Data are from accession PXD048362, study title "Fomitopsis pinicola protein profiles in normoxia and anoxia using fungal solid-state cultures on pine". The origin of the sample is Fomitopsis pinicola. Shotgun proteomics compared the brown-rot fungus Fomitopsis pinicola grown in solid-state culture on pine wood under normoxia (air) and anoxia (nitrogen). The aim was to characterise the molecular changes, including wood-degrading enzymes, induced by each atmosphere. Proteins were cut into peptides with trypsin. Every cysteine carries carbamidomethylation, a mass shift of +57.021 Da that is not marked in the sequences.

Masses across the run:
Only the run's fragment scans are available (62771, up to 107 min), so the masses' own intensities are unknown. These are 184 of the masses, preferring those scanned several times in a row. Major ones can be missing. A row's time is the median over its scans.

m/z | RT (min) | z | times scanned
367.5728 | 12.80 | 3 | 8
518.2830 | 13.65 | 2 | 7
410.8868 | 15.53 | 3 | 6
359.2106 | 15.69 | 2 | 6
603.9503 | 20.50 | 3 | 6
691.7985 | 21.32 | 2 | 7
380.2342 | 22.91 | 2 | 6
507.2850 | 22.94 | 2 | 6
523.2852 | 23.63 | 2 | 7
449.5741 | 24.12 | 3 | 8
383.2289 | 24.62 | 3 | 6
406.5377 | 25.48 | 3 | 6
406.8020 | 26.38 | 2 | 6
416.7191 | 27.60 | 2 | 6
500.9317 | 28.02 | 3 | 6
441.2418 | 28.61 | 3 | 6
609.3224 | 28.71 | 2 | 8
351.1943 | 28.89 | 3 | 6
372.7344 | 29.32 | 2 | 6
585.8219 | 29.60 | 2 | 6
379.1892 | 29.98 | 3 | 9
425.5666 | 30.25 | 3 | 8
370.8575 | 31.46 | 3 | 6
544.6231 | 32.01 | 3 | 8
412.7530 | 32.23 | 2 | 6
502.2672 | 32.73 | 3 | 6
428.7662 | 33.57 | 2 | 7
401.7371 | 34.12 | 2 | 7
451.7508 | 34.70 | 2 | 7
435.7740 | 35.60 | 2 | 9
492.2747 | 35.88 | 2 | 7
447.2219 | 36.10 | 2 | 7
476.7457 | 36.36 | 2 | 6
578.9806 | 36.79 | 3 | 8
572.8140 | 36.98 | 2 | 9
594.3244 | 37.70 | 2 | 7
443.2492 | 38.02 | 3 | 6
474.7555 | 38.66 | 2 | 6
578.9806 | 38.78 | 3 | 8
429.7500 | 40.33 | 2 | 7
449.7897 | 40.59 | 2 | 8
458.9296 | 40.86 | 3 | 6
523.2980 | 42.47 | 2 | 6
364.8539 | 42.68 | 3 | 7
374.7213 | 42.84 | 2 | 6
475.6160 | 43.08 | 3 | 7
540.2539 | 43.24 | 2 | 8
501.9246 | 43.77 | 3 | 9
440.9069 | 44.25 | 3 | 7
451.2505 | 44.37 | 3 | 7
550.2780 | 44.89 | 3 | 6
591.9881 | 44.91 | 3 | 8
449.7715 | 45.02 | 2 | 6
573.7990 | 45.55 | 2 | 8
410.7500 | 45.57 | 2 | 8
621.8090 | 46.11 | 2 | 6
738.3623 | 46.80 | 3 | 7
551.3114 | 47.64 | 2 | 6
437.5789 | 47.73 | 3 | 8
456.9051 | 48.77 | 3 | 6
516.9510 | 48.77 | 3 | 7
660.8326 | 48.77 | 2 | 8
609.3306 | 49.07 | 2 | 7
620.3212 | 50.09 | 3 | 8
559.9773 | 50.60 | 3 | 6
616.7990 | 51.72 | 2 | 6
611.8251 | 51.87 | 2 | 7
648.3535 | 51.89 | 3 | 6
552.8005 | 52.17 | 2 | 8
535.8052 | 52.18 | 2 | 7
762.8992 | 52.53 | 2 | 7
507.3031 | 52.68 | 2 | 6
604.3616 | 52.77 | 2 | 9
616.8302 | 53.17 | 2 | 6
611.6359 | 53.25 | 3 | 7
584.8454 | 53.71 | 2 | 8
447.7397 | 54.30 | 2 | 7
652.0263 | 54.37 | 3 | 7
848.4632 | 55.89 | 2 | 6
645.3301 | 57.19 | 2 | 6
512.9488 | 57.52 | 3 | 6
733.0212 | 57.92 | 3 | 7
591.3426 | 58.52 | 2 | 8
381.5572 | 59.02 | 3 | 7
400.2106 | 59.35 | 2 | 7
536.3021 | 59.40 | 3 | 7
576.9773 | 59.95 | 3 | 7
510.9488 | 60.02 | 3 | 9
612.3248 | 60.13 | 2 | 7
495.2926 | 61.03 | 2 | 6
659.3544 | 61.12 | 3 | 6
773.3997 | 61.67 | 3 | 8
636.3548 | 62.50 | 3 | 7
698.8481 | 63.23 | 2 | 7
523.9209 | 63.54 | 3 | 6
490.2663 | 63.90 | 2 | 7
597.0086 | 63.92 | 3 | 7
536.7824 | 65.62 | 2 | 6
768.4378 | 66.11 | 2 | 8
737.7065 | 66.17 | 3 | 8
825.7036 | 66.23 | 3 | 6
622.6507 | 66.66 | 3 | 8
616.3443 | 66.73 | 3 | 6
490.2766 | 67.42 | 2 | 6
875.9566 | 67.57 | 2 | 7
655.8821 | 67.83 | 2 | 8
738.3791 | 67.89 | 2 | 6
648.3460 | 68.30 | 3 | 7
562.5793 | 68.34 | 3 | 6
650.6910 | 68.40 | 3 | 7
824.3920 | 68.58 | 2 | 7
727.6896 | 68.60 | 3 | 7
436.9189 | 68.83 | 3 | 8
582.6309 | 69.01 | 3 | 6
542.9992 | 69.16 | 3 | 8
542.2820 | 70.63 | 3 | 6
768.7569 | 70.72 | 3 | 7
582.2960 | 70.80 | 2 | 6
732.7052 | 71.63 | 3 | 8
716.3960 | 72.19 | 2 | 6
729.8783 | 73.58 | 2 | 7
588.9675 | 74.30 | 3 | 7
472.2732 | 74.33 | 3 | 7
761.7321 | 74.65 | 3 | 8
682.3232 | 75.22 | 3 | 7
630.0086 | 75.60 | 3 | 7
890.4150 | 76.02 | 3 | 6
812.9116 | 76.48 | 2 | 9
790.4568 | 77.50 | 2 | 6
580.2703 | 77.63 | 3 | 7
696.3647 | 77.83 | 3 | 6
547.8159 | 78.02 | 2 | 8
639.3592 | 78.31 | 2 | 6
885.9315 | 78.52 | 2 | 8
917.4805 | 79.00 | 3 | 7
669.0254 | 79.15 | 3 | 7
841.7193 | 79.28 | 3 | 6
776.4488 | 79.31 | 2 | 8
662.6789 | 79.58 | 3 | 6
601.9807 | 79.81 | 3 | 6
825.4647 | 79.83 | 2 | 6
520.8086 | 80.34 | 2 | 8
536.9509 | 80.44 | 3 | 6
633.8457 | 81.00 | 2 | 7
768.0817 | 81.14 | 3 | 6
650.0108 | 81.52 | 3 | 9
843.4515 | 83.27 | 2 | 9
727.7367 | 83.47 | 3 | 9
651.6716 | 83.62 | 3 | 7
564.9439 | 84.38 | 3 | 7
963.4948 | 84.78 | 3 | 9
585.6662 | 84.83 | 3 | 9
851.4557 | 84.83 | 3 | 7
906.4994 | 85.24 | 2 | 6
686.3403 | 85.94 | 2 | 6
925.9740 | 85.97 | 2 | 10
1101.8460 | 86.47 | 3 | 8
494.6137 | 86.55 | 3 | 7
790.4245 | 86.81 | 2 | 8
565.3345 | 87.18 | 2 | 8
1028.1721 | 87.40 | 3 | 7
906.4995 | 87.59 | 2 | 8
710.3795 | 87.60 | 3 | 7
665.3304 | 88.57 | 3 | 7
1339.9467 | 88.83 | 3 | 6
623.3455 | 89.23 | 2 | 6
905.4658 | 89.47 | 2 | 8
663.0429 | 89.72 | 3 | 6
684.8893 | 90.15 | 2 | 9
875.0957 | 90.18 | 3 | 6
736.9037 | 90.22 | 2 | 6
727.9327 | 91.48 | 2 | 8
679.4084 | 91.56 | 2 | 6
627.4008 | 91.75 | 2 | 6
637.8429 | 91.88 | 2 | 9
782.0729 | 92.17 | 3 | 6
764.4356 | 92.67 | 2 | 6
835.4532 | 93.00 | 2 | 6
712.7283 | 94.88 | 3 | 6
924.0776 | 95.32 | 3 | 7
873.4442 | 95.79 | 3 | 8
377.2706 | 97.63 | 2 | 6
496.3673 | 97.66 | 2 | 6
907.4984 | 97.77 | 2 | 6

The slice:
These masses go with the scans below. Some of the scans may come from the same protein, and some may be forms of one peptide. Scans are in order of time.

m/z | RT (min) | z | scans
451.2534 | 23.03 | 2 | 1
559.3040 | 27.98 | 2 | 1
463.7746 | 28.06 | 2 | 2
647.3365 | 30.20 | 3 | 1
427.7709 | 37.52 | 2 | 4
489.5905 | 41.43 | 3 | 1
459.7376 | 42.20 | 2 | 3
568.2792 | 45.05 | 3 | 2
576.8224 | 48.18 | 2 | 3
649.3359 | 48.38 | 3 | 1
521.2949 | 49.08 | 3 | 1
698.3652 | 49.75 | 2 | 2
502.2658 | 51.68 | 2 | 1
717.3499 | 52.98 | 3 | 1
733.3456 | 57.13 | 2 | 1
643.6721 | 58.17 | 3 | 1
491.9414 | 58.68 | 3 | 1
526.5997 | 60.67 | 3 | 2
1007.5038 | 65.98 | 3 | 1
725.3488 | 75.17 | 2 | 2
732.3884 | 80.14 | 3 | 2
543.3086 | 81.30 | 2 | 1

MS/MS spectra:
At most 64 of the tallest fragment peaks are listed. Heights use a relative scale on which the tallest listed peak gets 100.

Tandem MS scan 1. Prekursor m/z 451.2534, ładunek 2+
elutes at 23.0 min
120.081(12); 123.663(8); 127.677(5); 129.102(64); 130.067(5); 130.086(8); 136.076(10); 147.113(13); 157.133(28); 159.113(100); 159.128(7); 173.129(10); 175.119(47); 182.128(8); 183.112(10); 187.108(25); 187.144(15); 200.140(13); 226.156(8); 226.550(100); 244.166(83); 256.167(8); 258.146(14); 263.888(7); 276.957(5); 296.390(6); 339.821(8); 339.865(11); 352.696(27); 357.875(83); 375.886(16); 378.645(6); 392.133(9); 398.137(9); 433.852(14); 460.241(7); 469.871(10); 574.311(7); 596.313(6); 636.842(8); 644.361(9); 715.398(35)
Leading candidate: SVAALTDPK
Conf.: very strong
Source protein: Argonaute-like protein (FOMPIDRAFT_1058570, S8FRA0, Fomitopsis schrenkii)
Matched peaks: 129.102 is y1-H2O, 130.086 is y1-NH3, 147.113 is y1, 159.113 is a2, 187.108 is b2, 226.156 is y2-H2O, 244.166 is y2, 256.167 is int(AAL), 258.146 is b3, 460.241 is y4, 644.361 is y6, 715.398 is y7

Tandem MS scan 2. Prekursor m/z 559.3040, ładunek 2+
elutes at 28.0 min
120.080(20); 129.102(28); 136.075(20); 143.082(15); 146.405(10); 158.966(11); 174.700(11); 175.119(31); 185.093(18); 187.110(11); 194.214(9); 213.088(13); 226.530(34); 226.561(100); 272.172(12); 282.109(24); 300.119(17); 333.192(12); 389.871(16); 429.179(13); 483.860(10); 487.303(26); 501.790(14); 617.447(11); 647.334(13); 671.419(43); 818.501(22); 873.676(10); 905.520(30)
Leading candidate: DPSFLAPSKR
Conf.: very strong
Source protein: Argonaute-like protein (FOMPIDRAFT_1058570, S8FRA0, Fomitopsis schrenkii)
Matched peaks: 120.080 is F immonium, 175.119 is y1, 185.093 is a2, 213.088 is b2, 282.109 is b3-H2O, 300.119 is b3, 429.179 is b4-H2O, 487.303 is y4, 501.790 is y9++, 671.419 is y6, 818.501 is y7, 905.520 is y8

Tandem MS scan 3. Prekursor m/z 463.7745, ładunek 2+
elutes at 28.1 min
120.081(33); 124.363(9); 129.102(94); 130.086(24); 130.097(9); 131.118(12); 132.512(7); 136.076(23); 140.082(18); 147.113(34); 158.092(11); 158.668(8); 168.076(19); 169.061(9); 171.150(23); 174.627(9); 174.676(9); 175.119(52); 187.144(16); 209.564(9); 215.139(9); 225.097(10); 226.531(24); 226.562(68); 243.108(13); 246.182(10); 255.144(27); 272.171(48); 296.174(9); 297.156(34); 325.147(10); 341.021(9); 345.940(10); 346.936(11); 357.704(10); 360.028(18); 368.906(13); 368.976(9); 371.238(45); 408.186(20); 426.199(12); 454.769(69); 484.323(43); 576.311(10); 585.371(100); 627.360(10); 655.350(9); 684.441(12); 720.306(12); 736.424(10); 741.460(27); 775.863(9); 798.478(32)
Leading candidate: QGGVTIVPR
Conf.: very strong
Source protein: Argonaute-like protein (FOMPIDRAFT_1058570, S8FRA0, Fomitopsis schrenkii)
Matched peaks: 158.092 is a2, 168.076 is b2-H2O, 169.061 is b2-NH3, 175.119 is y1, 187.144 is int(TI-CO), 215.139 is int(TI), 225.097 is b3-H2O, 243.108 is b3, 255.144 is y2-NH3, 272.171 is y2, 325.147 is b4-NH3, 371.238 is y3, 426.199 is b5-NH3, 454.769 is prec-H2O++, 484.323 is y4, 585.371 is y5, 684.441 is y6, 741.460 is y7, 798.478 is y8

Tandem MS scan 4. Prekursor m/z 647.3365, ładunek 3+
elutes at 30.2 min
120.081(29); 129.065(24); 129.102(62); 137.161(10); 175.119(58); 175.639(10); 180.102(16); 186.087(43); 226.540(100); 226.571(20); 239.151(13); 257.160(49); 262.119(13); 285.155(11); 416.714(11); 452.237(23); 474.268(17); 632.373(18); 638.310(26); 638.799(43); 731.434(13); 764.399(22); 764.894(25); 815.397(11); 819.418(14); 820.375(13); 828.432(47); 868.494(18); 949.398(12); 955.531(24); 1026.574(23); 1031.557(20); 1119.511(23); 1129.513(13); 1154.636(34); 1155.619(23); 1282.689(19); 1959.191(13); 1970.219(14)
Leading candidate: GAGVGASSAQGAASHVTTVGVR
Conf.: very strong
Source protein: Argonaute-like protein (FOMPIDRAFT_1058570, S8FRA0, Fomitopsis schrenkii)
Matched peaks: 129.065 is b2, 175.119 is y1, 186.087 is b3, 257.160 is y2-NH3, 285.155 is b4, 632.373 is y6, 731.434 is y7, 764.399 is y16++, 764.894 is y16++ isotope, 819.418 is y18-H2O++, 828.432 is y18++, 868.494 is y8, 955.531 is y9, 1026.574 is y10, 1154.636 is y12, 1282.689 is y13

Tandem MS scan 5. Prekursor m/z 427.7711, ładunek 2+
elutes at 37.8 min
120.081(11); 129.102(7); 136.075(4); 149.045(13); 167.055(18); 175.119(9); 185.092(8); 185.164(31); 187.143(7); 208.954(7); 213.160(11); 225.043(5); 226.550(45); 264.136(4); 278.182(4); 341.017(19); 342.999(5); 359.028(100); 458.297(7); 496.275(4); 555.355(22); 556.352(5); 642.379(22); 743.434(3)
Leading candidate: VLSPPTLK
Conf.: strong
Source protein: Argonaute-like protein (FOMPIDRAFT_1058570, S8FRA0, Fomitopsis schrenkii)
Matched peaks: 129.102 is y1-H2O, 185.164 is a2, 213.160 is b2, 278.182 is y5++, 458.297 is y4, 555.355 is y5, 642.379 is y6

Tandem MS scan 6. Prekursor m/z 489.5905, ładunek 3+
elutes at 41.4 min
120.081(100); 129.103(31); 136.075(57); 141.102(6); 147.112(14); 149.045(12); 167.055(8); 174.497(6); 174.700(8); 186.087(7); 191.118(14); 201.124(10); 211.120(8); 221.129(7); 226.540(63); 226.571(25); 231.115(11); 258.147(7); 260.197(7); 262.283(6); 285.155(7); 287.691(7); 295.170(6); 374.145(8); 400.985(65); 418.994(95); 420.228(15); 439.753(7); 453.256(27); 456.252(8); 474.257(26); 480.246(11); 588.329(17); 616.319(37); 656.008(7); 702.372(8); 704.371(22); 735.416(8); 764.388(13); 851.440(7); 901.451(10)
Leading candidate: ARPQYFANVCLK
Conf.: very strong
Source protein: Argonaute-like protein (FOMPIDRAFT_1058570, S8FRA0, Fomitopsis schrenkii)
Matched peaks: 120.081 is F immonium, 129.103 is y1-H2O, 136.075 is Y immonium, 147.112 is y1, 211.120 is b2-NH3, 260.197 is y2, 285.155 is int(ANV), 420.228 is y3, 453.256 is b4, 616.319 is b5, 704.371 is y6, 851.440 is y7

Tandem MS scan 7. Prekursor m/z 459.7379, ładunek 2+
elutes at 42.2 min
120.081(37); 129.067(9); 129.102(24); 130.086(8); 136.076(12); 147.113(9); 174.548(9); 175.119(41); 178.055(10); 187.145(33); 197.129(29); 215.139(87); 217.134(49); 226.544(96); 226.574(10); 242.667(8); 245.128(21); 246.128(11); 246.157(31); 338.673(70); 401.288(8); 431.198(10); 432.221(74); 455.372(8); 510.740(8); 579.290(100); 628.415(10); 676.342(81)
Leading candidate: ELPFGEAR
Conf.: very strong
Source protein: Argonaute-like protein (FOMPIDRAFT_1058570, S8FRA0, Fomitopsis schrenkii)
Matched peaks: 120.081 is F immonium, 175.119 is y1, 215.139 is a2, 217.134 is int(PF-CO), 245.128 is int(PF), 246.157 is y2, 338.673 is y6++, 432.221 is y4, 579.290 is y5, 676.342 is y6

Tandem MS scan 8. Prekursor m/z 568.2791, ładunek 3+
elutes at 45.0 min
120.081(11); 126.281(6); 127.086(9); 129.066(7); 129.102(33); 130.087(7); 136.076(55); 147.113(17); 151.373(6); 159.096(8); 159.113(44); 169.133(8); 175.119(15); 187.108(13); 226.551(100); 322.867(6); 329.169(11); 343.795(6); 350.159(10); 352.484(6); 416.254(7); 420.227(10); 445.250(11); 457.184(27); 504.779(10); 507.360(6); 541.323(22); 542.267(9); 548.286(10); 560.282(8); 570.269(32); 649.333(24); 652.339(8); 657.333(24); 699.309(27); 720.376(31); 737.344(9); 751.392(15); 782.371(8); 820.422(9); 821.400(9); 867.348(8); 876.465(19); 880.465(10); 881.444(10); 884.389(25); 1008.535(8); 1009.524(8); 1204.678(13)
Leading candidate: HFGDIEQGVATQCLK
Conf.: very strong
Source protein: Argonaute-like protein (FOMPIDRAFT_1058570, S8FRA0, Fomitopsis schrenkii)
Matched peaks: 120.081 is F immonium, 129.102 is y1-H2O, 130.087 is y1-NH3, 147.113 is y1, 350.159 is b6++, 420.227 is y3, 457.184 is b4, 548.286 is y4, 570.269 is b5, 649.333 is y5, 699.309 is b6, 720.376 is y6, 876.465 is y8, 884.389 is b8

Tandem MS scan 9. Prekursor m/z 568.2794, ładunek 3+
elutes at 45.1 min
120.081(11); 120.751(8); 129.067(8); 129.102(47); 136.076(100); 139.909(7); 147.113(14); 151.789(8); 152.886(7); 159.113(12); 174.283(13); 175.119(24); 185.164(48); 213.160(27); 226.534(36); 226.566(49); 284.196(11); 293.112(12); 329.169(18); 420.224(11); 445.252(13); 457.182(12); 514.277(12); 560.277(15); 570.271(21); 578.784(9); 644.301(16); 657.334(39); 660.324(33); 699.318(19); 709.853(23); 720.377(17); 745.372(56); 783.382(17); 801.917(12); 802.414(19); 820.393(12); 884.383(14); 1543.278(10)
The same precursor as scan 8 and at about the same time. The peaks in common include that scan's b4, b5, b6, b8, y1, y3 and y6.
Leading candidate: HFGDIEQGVATQCLK
Conf.: very strong
Source protein: Argonaute-like protein (FOMPIDRAFT_1058570, S8FRA0, Fomitopsis schrenkii)
Matched peaks: 120.081 is F immonium, 129.102 is y1-H2O, 147.113 is y1, 420.224 is y3, 457.182 is b4, 570.271 is b5, 699.318 is b6, 709.853 is y13++, 720.377 is y6, 783.382 is y14++, 802.414 is y7-NH3, 884.383 is b8

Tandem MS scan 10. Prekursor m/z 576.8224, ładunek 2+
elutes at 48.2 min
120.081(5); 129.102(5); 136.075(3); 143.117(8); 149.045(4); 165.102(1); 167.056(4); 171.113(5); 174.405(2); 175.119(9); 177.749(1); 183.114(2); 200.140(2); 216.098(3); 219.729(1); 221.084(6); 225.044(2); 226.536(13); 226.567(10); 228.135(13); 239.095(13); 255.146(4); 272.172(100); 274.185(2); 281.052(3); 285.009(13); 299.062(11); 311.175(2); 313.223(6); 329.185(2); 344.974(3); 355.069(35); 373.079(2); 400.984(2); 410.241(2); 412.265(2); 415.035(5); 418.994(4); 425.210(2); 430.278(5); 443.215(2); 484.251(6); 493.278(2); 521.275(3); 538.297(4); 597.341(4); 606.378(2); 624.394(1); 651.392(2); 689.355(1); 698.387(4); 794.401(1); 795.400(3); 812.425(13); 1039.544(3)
Leading candidate: LGGINTIPDPR
Conf.: very strong
Source protein: Argonaute-like protein (FOMPIDRAFT_1058570, S8FRA0, Fomitopsis schrenkii)
Matched peaks: 143.117 is a2, 171.113 is b2, 175.119 is y1, 200.140 is a3, 216.098 is int(NT), 228.135 is b3, 255.146 is y2-NH3, 272.172 is y2, 311.175 is int(INT-H2O), 329.185 is int(INT), 484.251 is y4, 538.297 is b6-H2O, 597.341 is y5, 651.392 is b7-H2O, 698.387 is y6, 795.400 is y7-NH3, 812.425 is y7, 1039.544 is y10

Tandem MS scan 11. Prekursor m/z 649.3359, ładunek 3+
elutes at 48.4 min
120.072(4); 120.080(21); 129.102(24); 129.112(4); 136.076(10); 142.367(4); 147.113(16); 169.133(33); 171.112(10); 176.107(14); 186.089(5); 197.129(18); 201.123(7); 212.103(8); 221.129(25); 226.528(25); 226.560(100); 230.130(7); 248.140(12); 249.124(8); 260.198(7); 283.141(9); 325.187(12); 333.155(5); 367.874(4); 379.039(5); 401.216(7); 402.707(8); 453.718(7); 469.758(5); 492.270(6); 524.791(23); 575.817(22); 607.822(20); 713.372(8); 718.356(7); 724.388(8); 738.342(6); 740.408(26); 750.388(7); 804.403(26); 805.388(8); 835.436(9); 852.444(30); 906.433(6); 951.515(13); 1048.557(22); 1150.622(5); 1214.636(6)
Leading candidate: QFGLAVDPNAKPM(+15.99)SINAR picked at isotope +1
Conf.: weak
Source protein: Argonaute-like protein (FOMPIDRAFT_1058570, S8FRA0, Fomitopsis schrenkii), if the peptide is right
Matched peaks: 120.080 is F immonium, 129.112 is R immonium, 248.140 is a2, 333.155 is b3, 402.707 is y7++, 607.822 is y11++, 713.372 is b7-H2O, 740.408 is y7-CH4SO, 750.388 is y14++, 804.403 is y7, 835.436 is y16++, 1214.636 is y11

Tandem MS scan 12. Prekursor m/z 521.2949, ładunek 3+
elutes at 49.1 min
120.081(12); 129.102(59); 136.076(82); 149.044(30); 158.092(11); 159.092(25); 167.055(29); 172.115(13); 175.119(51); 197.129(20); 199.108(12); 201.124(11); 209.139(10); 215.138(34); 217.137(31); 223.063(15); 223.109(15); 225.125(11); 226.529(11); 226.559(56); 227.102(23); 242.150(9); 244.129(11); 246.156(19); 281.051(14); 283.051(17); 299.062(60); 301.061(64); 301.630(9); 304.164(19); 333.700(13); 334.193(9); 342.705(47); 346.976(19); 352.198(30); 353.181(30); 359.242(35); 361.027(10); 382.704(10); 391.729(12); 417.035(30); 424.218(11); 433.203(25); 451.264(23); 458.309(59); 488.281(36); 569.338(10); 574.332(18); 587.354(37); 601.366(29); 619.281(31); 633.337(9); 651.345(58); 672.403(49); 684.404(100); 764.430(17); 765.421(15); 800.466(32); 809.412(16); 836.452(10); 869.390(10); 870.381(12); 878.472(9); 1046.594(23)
Leading candidate: LTHVAEINPEVLAR
Conf.: very strong
Source protein: Argonaute-like protein (FOMPIDRAFT_1058570, S8FRA0, Fomitopsis schrenkii)
Matched peaks: 158.092 is y1-NH3, 175.119 is y1, 197.129 is b2-H2O, 215.138 is b2, 246.156 is y2, 333.700 is y6-H2O++, 342.705 is y6++, 352.198 is b3, 359.242 is y3, 451.264 is b4, 458.309 is y4, 569.338 is y5-H2O, 587.354 is y5, 633.337 is b6-H2O, 651.345 is b6, 684.404 is y6, 764.430 is b7, 878.472 is b8
Apparently also in the isolation window: ELQAIELAR (2+, m/z 521.80): 488.281 is y4, 601.366 is y5, 672.403 is y6, 800.466 is y7

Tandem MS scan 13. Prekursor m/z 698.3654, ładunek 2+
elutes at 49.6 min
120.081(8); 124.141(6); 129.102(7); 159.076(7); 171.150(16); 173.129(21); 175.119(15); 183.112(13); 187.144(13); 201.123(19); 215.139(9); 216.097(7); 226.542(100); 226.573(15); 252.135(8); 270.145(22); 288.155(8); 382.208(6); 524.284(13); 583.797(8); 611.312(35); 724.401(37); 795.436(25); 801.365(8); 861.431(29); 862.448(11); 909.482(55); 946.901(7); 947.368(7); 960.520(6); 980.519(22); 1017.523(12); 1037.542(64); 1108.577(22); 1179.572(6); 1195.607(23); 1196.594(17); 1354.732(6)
Leading candidate: LSSAGANALSFTTR
Conf.: very strong
Source protein: Argonaute-like protein (FOMPIDRAFT_1058570, S8FRA0, Fomitopsis schrenkii)
Matched peaks: 120.081 is F immonium, 159.076 is int(SA), 173.129 is a2, 175.119 is y1, 183.112 is b2-H2O, 201.123 is b2, 216.097 is int(SAG), 270.145 is b3-H2O, 288.155 is b3, 524.284 is y4, 611.312 is y5, 724.401 is y6, 795.436 is y7, 909.482 is y8, 980.519 is y9, 1037.542 is y10, 1108.577 is y11, 1195.607 is y12

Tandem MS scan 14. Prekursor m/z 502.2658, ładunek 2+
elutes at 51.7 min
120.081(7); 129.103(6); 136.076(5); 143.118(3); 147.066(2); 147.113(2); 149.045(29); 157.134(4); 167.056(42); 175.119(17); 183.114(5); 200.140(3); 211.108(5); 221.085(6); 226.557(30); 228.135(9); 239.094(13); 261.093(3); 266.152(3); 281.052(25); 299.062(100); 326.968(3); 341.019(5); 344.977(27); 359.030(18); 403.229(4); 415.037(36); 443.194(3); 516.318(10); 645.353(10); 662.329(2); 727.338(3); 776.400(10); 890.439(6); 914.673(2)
Leading candidate: LNMEIIDR
Conf.: very strong
Source protein: Argonaute-like protein (FOMPIDRAFT_1058570, S8FRA0, Fomitopsis schrenkii)
Matched peaks: 175.119 is y1, 200.140 is a2, 211.108 is b2-NH3, 228.135 is b2, 403.229 is y3, 516.318 is y4, 645.353 is y5, 776.400 is y6, 890.439 is y7

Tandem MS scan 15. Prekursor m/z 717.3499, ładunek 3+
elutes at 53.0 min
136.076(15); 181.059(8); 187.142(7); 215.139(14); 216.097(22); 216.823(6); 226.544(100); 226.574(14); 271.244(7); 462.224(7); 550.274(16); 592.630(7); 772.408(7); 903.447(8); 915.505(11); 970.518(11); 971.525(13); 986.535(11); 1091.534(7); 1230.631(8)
Leading candidate: SQEFDVTLEDAGASATGRAPK
Conf.: strong
Source protein: Argonaute-like protein (FOMPIDRAFT_1058570, S8FRA0, Fomitopsis schrenkii)
Matched peaks: 216.097 is b2, 772.408 is y16++, 903.447 is y18++, 915.505 is y10, 986.535 is y11, 1230.631 is y13

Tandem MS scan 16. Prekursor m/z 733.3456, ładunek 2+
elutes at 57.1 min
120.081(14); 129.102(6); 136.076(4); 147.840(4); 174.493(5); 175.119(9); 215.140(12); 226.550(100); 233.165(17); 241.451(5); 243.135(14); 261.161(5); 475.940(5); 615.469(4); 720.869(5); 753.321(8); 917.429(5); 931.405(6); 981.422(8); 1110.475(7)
Leading candidate: ELIEDLESM(+15.99)SQR
Conf.: strong
Source protein: Argonaute-like protein (FOMPIDRAFT_1058570, S8FRA0, Fomitopsis schrenkii)
Matched peaks: 175.119 is y1, 215.140 is a2, 243.135 is b2, 753.321 is y6, 917.429 is y8-CH4SO, 1110.475 is y9

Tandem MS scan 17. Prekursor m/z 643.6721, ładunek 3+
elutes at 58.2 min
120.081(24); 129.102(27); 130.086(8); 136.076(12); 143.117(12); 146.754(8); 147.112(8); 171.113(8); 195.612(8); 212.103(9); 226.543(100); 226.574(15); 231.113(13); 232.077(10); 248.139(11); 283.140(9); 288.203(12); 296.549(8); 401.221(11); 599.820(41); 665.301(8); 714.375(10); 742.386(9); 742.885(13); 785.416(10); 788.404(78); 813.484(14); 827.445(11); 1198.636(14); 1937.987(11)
Leading candidate: QFGLAVDPNAKPMSINAR
Conf.: strong
Source protein: Argonaute-like protein (FOMPIDRAFT_1058570, S8FRA0, Fomitopsis schrenkii)
Matched peaks: 120.081 is F immonium, 248.139 is a2, 283.140 is int(PNA), 599.820 is y11++, 742.386 is y14++, 742.885 is y14++ isotope, 785.416 is b15++, 788.404 is y7, 827.445 is y16++, 1198.636 is y11

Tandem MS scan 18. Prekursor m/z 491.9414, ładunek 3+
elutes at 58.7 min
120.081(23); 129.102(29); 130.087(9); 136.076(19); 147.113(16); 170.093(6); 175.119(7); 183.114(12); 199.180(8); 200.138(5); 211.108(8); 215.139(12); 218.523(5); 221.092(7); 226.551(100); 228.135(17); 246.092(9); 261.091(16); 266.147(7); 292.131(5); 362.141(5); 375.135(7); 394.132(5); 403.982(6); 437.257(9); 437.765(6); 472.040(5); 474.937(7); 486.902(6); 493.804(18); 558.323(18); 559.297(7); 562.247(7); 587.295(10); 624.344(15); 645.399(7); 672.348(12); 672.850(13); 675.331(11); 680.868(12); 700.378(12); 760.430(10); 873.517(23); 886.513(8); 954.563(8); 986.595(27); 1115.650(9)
Relative to scan 14, the neutral mass is about 470.29 Da heavier. Recurring here: scan 14's b2. Shifted by that mass: that scan's y1 to 645.399 (y5 here), y3 to 873.517 (y7 here), y4 to 986.595 (y8 here), y5 to 1115.650 (y9 here).
Leading candidate: LNMEIIDRLQTK
Conf.: very strong
Source protein: Argonaute-like protein (FOMPIDRAFT_1058570, S8FRA0, Fomitopsis schrenkii)
Matched peaks: 129.102 is y1-H2O, 130.087 is y1-NH3, 147.113 is y1, 200.138 is a2, 211.108 is b2-NH3, 228.135 is b2, 375.135 is int(NME), 437.257 is y7++, 493.804 is y8++, 558.323 is y9++, 645.399 is y5, 672.348 is y11-NH3++, 672.850 is y11-NH3++ isotope, 680.868 is y11++, 760.430 is y6, 873.517 is y7, 986.595 is y8, 1115.650 is y9

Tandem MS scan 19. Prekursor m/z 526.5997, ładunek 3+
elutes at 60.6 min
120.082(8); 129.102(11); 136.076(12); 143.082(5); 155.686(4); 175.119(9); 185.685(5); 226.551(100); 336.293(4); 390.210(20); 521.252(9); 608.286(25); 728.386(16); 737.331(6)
Leading candidate: KELIEDLESMSQR
Conf.: very strong
Source protein: Argonaute-like protein (FOMPIDRAFT_1058570, S8FRA0, Fomitopsis schrenkii)
Matched peaks: 175.119 is y1, 390.210 is y3, 521.252 is y4, 608.286 is y5, 728.386 is b6, 737.331 is y6

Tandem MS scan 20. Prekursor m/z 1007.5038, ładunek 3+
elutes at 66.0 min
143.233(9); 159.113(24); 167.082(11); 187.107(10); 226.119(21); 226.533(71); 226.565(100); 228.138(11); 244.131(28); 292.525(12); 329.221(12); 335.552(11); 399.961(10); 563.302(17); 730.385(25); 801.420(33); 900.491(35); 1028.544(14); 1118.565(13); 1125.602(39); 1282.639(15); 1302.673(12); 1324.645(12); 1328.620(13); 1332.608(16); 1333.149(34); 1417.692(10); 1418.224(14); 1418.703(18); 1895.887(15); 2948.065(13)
Leading candidate: SVGITMLNERPEYGYANPQVAANEQIR
Conf.: strong
Source protein: Argonaute-like protein (FOMPIDRAFT_1058570, S8FRA0, Fomitopsis schrenkii)
Matched peaks: 159.113 is a2, 187.107 is b2, 226.119 is b3-H2O, 244.131 is b3, 563.302 is y10++, 730.385 is y6, 801.420 is y7, 900.491 is y8, 1028.544 is y9, 1125.602 is y10, 1417.692 is y25++, 1895.887 is b17

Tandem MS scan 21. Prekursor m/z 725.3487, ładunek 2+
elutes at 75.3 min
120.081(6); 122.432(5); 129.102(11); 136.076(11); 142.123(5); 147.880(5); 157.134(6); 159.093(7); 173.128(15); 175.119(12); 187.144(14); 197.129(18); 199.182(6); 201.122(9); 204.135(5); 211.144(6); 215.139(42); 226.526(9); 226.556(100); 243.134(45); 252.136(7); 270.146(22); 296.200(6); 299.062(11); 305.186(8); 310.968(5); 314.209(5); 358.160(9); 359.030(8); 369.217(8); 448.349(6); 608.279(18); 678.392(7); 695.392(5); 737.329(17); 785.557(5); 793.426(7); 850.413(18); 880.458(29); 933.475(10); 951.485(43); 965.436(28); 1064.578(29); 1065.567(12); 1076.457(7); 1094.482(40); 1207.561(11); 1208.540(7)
Compared with scan 16, this peptide measures about 15.99 Da lighter. The peaks in common include that scan's b2 and y1. Moved by the same mass: scan 16's y6 to 737.329, y9 to 1094.482.
Leading candidate: ELIEDLESMSQR
Conf.: very strong
Source protein: Argonaute-like protein (FOMPIDRAFT_1058570, S8FRA0, Fomitopsis schrenkii)
Matched peaks: 175.119 is y1, 215.139 is a2, 243.134 is b2, 358.160 is int(IED), 608.279 is y5, 737.329 is y6, 850.413 is y7, 965.436 is y8, 1076.457 is y9-H2O, 1094.482 is y9, 1207.561 is y10
Apparently also in the isolation window: VSTVIASDVFGSIR (2+, m/z 725.90): 678.392 is y6, 793.426 is y7, 880.458 is y8, 951.485 is y9, 1064.578 is y10

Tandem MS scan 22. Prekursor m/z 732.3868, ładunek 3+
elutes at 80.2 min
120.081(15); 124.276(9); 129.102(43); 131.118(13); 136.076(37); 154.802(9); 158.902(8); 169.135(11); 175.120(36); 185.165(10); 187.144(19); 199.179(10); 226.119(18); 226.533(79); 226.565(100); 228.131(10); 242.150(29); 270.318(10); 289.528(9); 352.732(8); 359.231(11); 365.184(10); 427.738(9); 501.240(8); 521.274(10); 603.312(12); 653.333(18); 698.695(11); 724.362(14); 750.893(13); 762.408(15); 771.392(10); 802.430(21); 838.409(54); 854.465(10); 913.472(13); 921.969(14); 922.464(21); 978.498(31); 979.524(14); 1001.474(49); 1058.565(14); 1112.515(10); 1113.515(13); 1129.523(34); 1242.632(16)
Leading candidate: LQSIANGLGVLQYGQSEYVR
Conf.: strong
Source protein: Argonaute-like protein (FOMPIDRAFT_1058570, S8FRA0, Fomitopsis schrenkii)
Matched peaks: 136.076 is Y immonium, 175.120 is y1, 242.150 is b2, 501.240 is y8++, 653.333 is y5, 838.409 is y7, 854.465 is b9, 1001.474 is y8, 1112.515 is y9-NH3, 1113.515 is y9-NH3 isotope, 1129.523 is y9, 1242.632 is y10

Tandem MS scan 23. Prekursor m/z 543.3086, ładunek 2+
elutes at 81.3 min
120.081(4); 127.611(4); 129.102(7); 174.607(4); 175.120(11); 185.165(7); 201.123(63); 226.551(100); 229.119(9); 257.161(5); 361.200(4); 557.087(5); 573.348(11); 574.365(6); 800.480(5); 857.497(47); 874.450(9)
Leading candidate: DIGGGIVLWR
Conf.: strong
Source protein: Argonaute-like protein (FOMPIDRAFT_1058570, S8FRA0, Fomitopsis schrenkii)
Matched peaks: 175.120 is y1, 201.123 is a2, 229.119 is b2, 361.200 is y2, 573.348 is y4, 800.480 is y7, 857.497 is y8

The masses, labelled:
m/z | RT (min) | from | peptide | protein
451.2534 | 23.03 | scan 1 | SVAALTDPK | Argonaute-like protein (S8FRA0)
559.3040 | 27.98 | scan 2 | DPSFLAPSKR | Argonaute-like protein (S8FRA0)
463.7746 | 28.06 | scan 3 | QGGVTIVPR | Argonaute-like protein (S8FRA0)
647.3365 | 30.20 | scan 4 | GAGVGASSAQGAASHVTTVGVR | Argonaute-like protein (S8FRA0)
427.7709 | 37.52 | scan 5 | VLSPPTLK | Argonaute-like protein (S8FRA0)
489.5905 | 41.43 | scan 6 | ARPQYFANVCLK | Argonaute-like protein (S8FRA0)
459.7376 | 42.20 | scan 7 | ELPFGEAR | Argonaute-like protein (S8FRA0)
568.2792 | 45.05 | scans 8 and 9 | HFGDIEQGVATQCLK | Argonaute-like protein (S8FRA0)
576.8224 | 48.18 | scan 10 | LGGINTIPDPR | Argonaute-like protein (S8FRA0)
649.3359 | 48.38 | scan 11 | QFGLAVDPNAKPM(+15.99)SINAR picked at isotope +1 (uncertain) | Argonaute-like protein (S8FRA0), if the peptide is right
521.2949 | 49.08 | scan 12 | LTHVAEINPEVLAR | Argonaute-like protein (S8FRA0)
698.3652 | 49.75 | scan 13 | LSSAGANALSFTTR | Argonaute-like protein (S8FRA0)
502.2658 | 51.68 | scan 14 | LNMEIIDR | Argonaute-like protein (S8FRA0)
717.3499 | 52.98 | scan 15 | SQEFDVTLEDAGASATGRAPK | Argonaute-like protein (S8FRA0)
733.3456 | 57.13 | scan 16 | ELIEDLESM(+15.99)SQR | Argonaute-like protein (S8FRA0)
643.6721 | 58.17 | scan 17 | QFGLAVDPNAKPMSINAR | Argonaute-like protein (S8FRA0)
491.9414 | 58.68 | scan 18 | LNMEIIDRLQTK | Argonaute-like protein (S8FRA0)
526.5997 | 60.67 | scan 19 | KELIEDLESMSQR | Argonaute-like protein (S8FRA0)
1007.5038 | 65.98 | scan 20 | SVGITMLNERPEYGYANPQVAANEQIR | Argonaute-like protein (S8FRA0)
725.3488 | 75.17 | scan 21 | ELIEDLESMSQR | Argonaute-like protein (S8FRA0)
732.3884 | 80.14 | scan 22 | LQSIANGLGVLQYGQSEYVR | Argonaute-like protein (S8FRA0)
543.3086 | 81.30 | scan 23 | DIGGGIVLWR | Argonaute-like protein (S8FRA0)

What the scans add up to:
- Scans 1, 2, 3, 4, 5, 6, 7, 8, 9, 10, 12, 13, 14, 15, 16, 17, 18, 19, 20, 21, 22 and 23: 20 peptides of Argonaute-like protein (FOMPIDRAFT_1058570, S8FRA0, Fomitopsis schrenkii). These scans cover residues 37-58, 103-114, 137-165, 171-184, 230-239, 281-290, 327-340, 412-457, 463-471, 520-546, 580-594, 601-612, 617-636 and 684-696 of its 913 residues. Scan 11 may belong here too.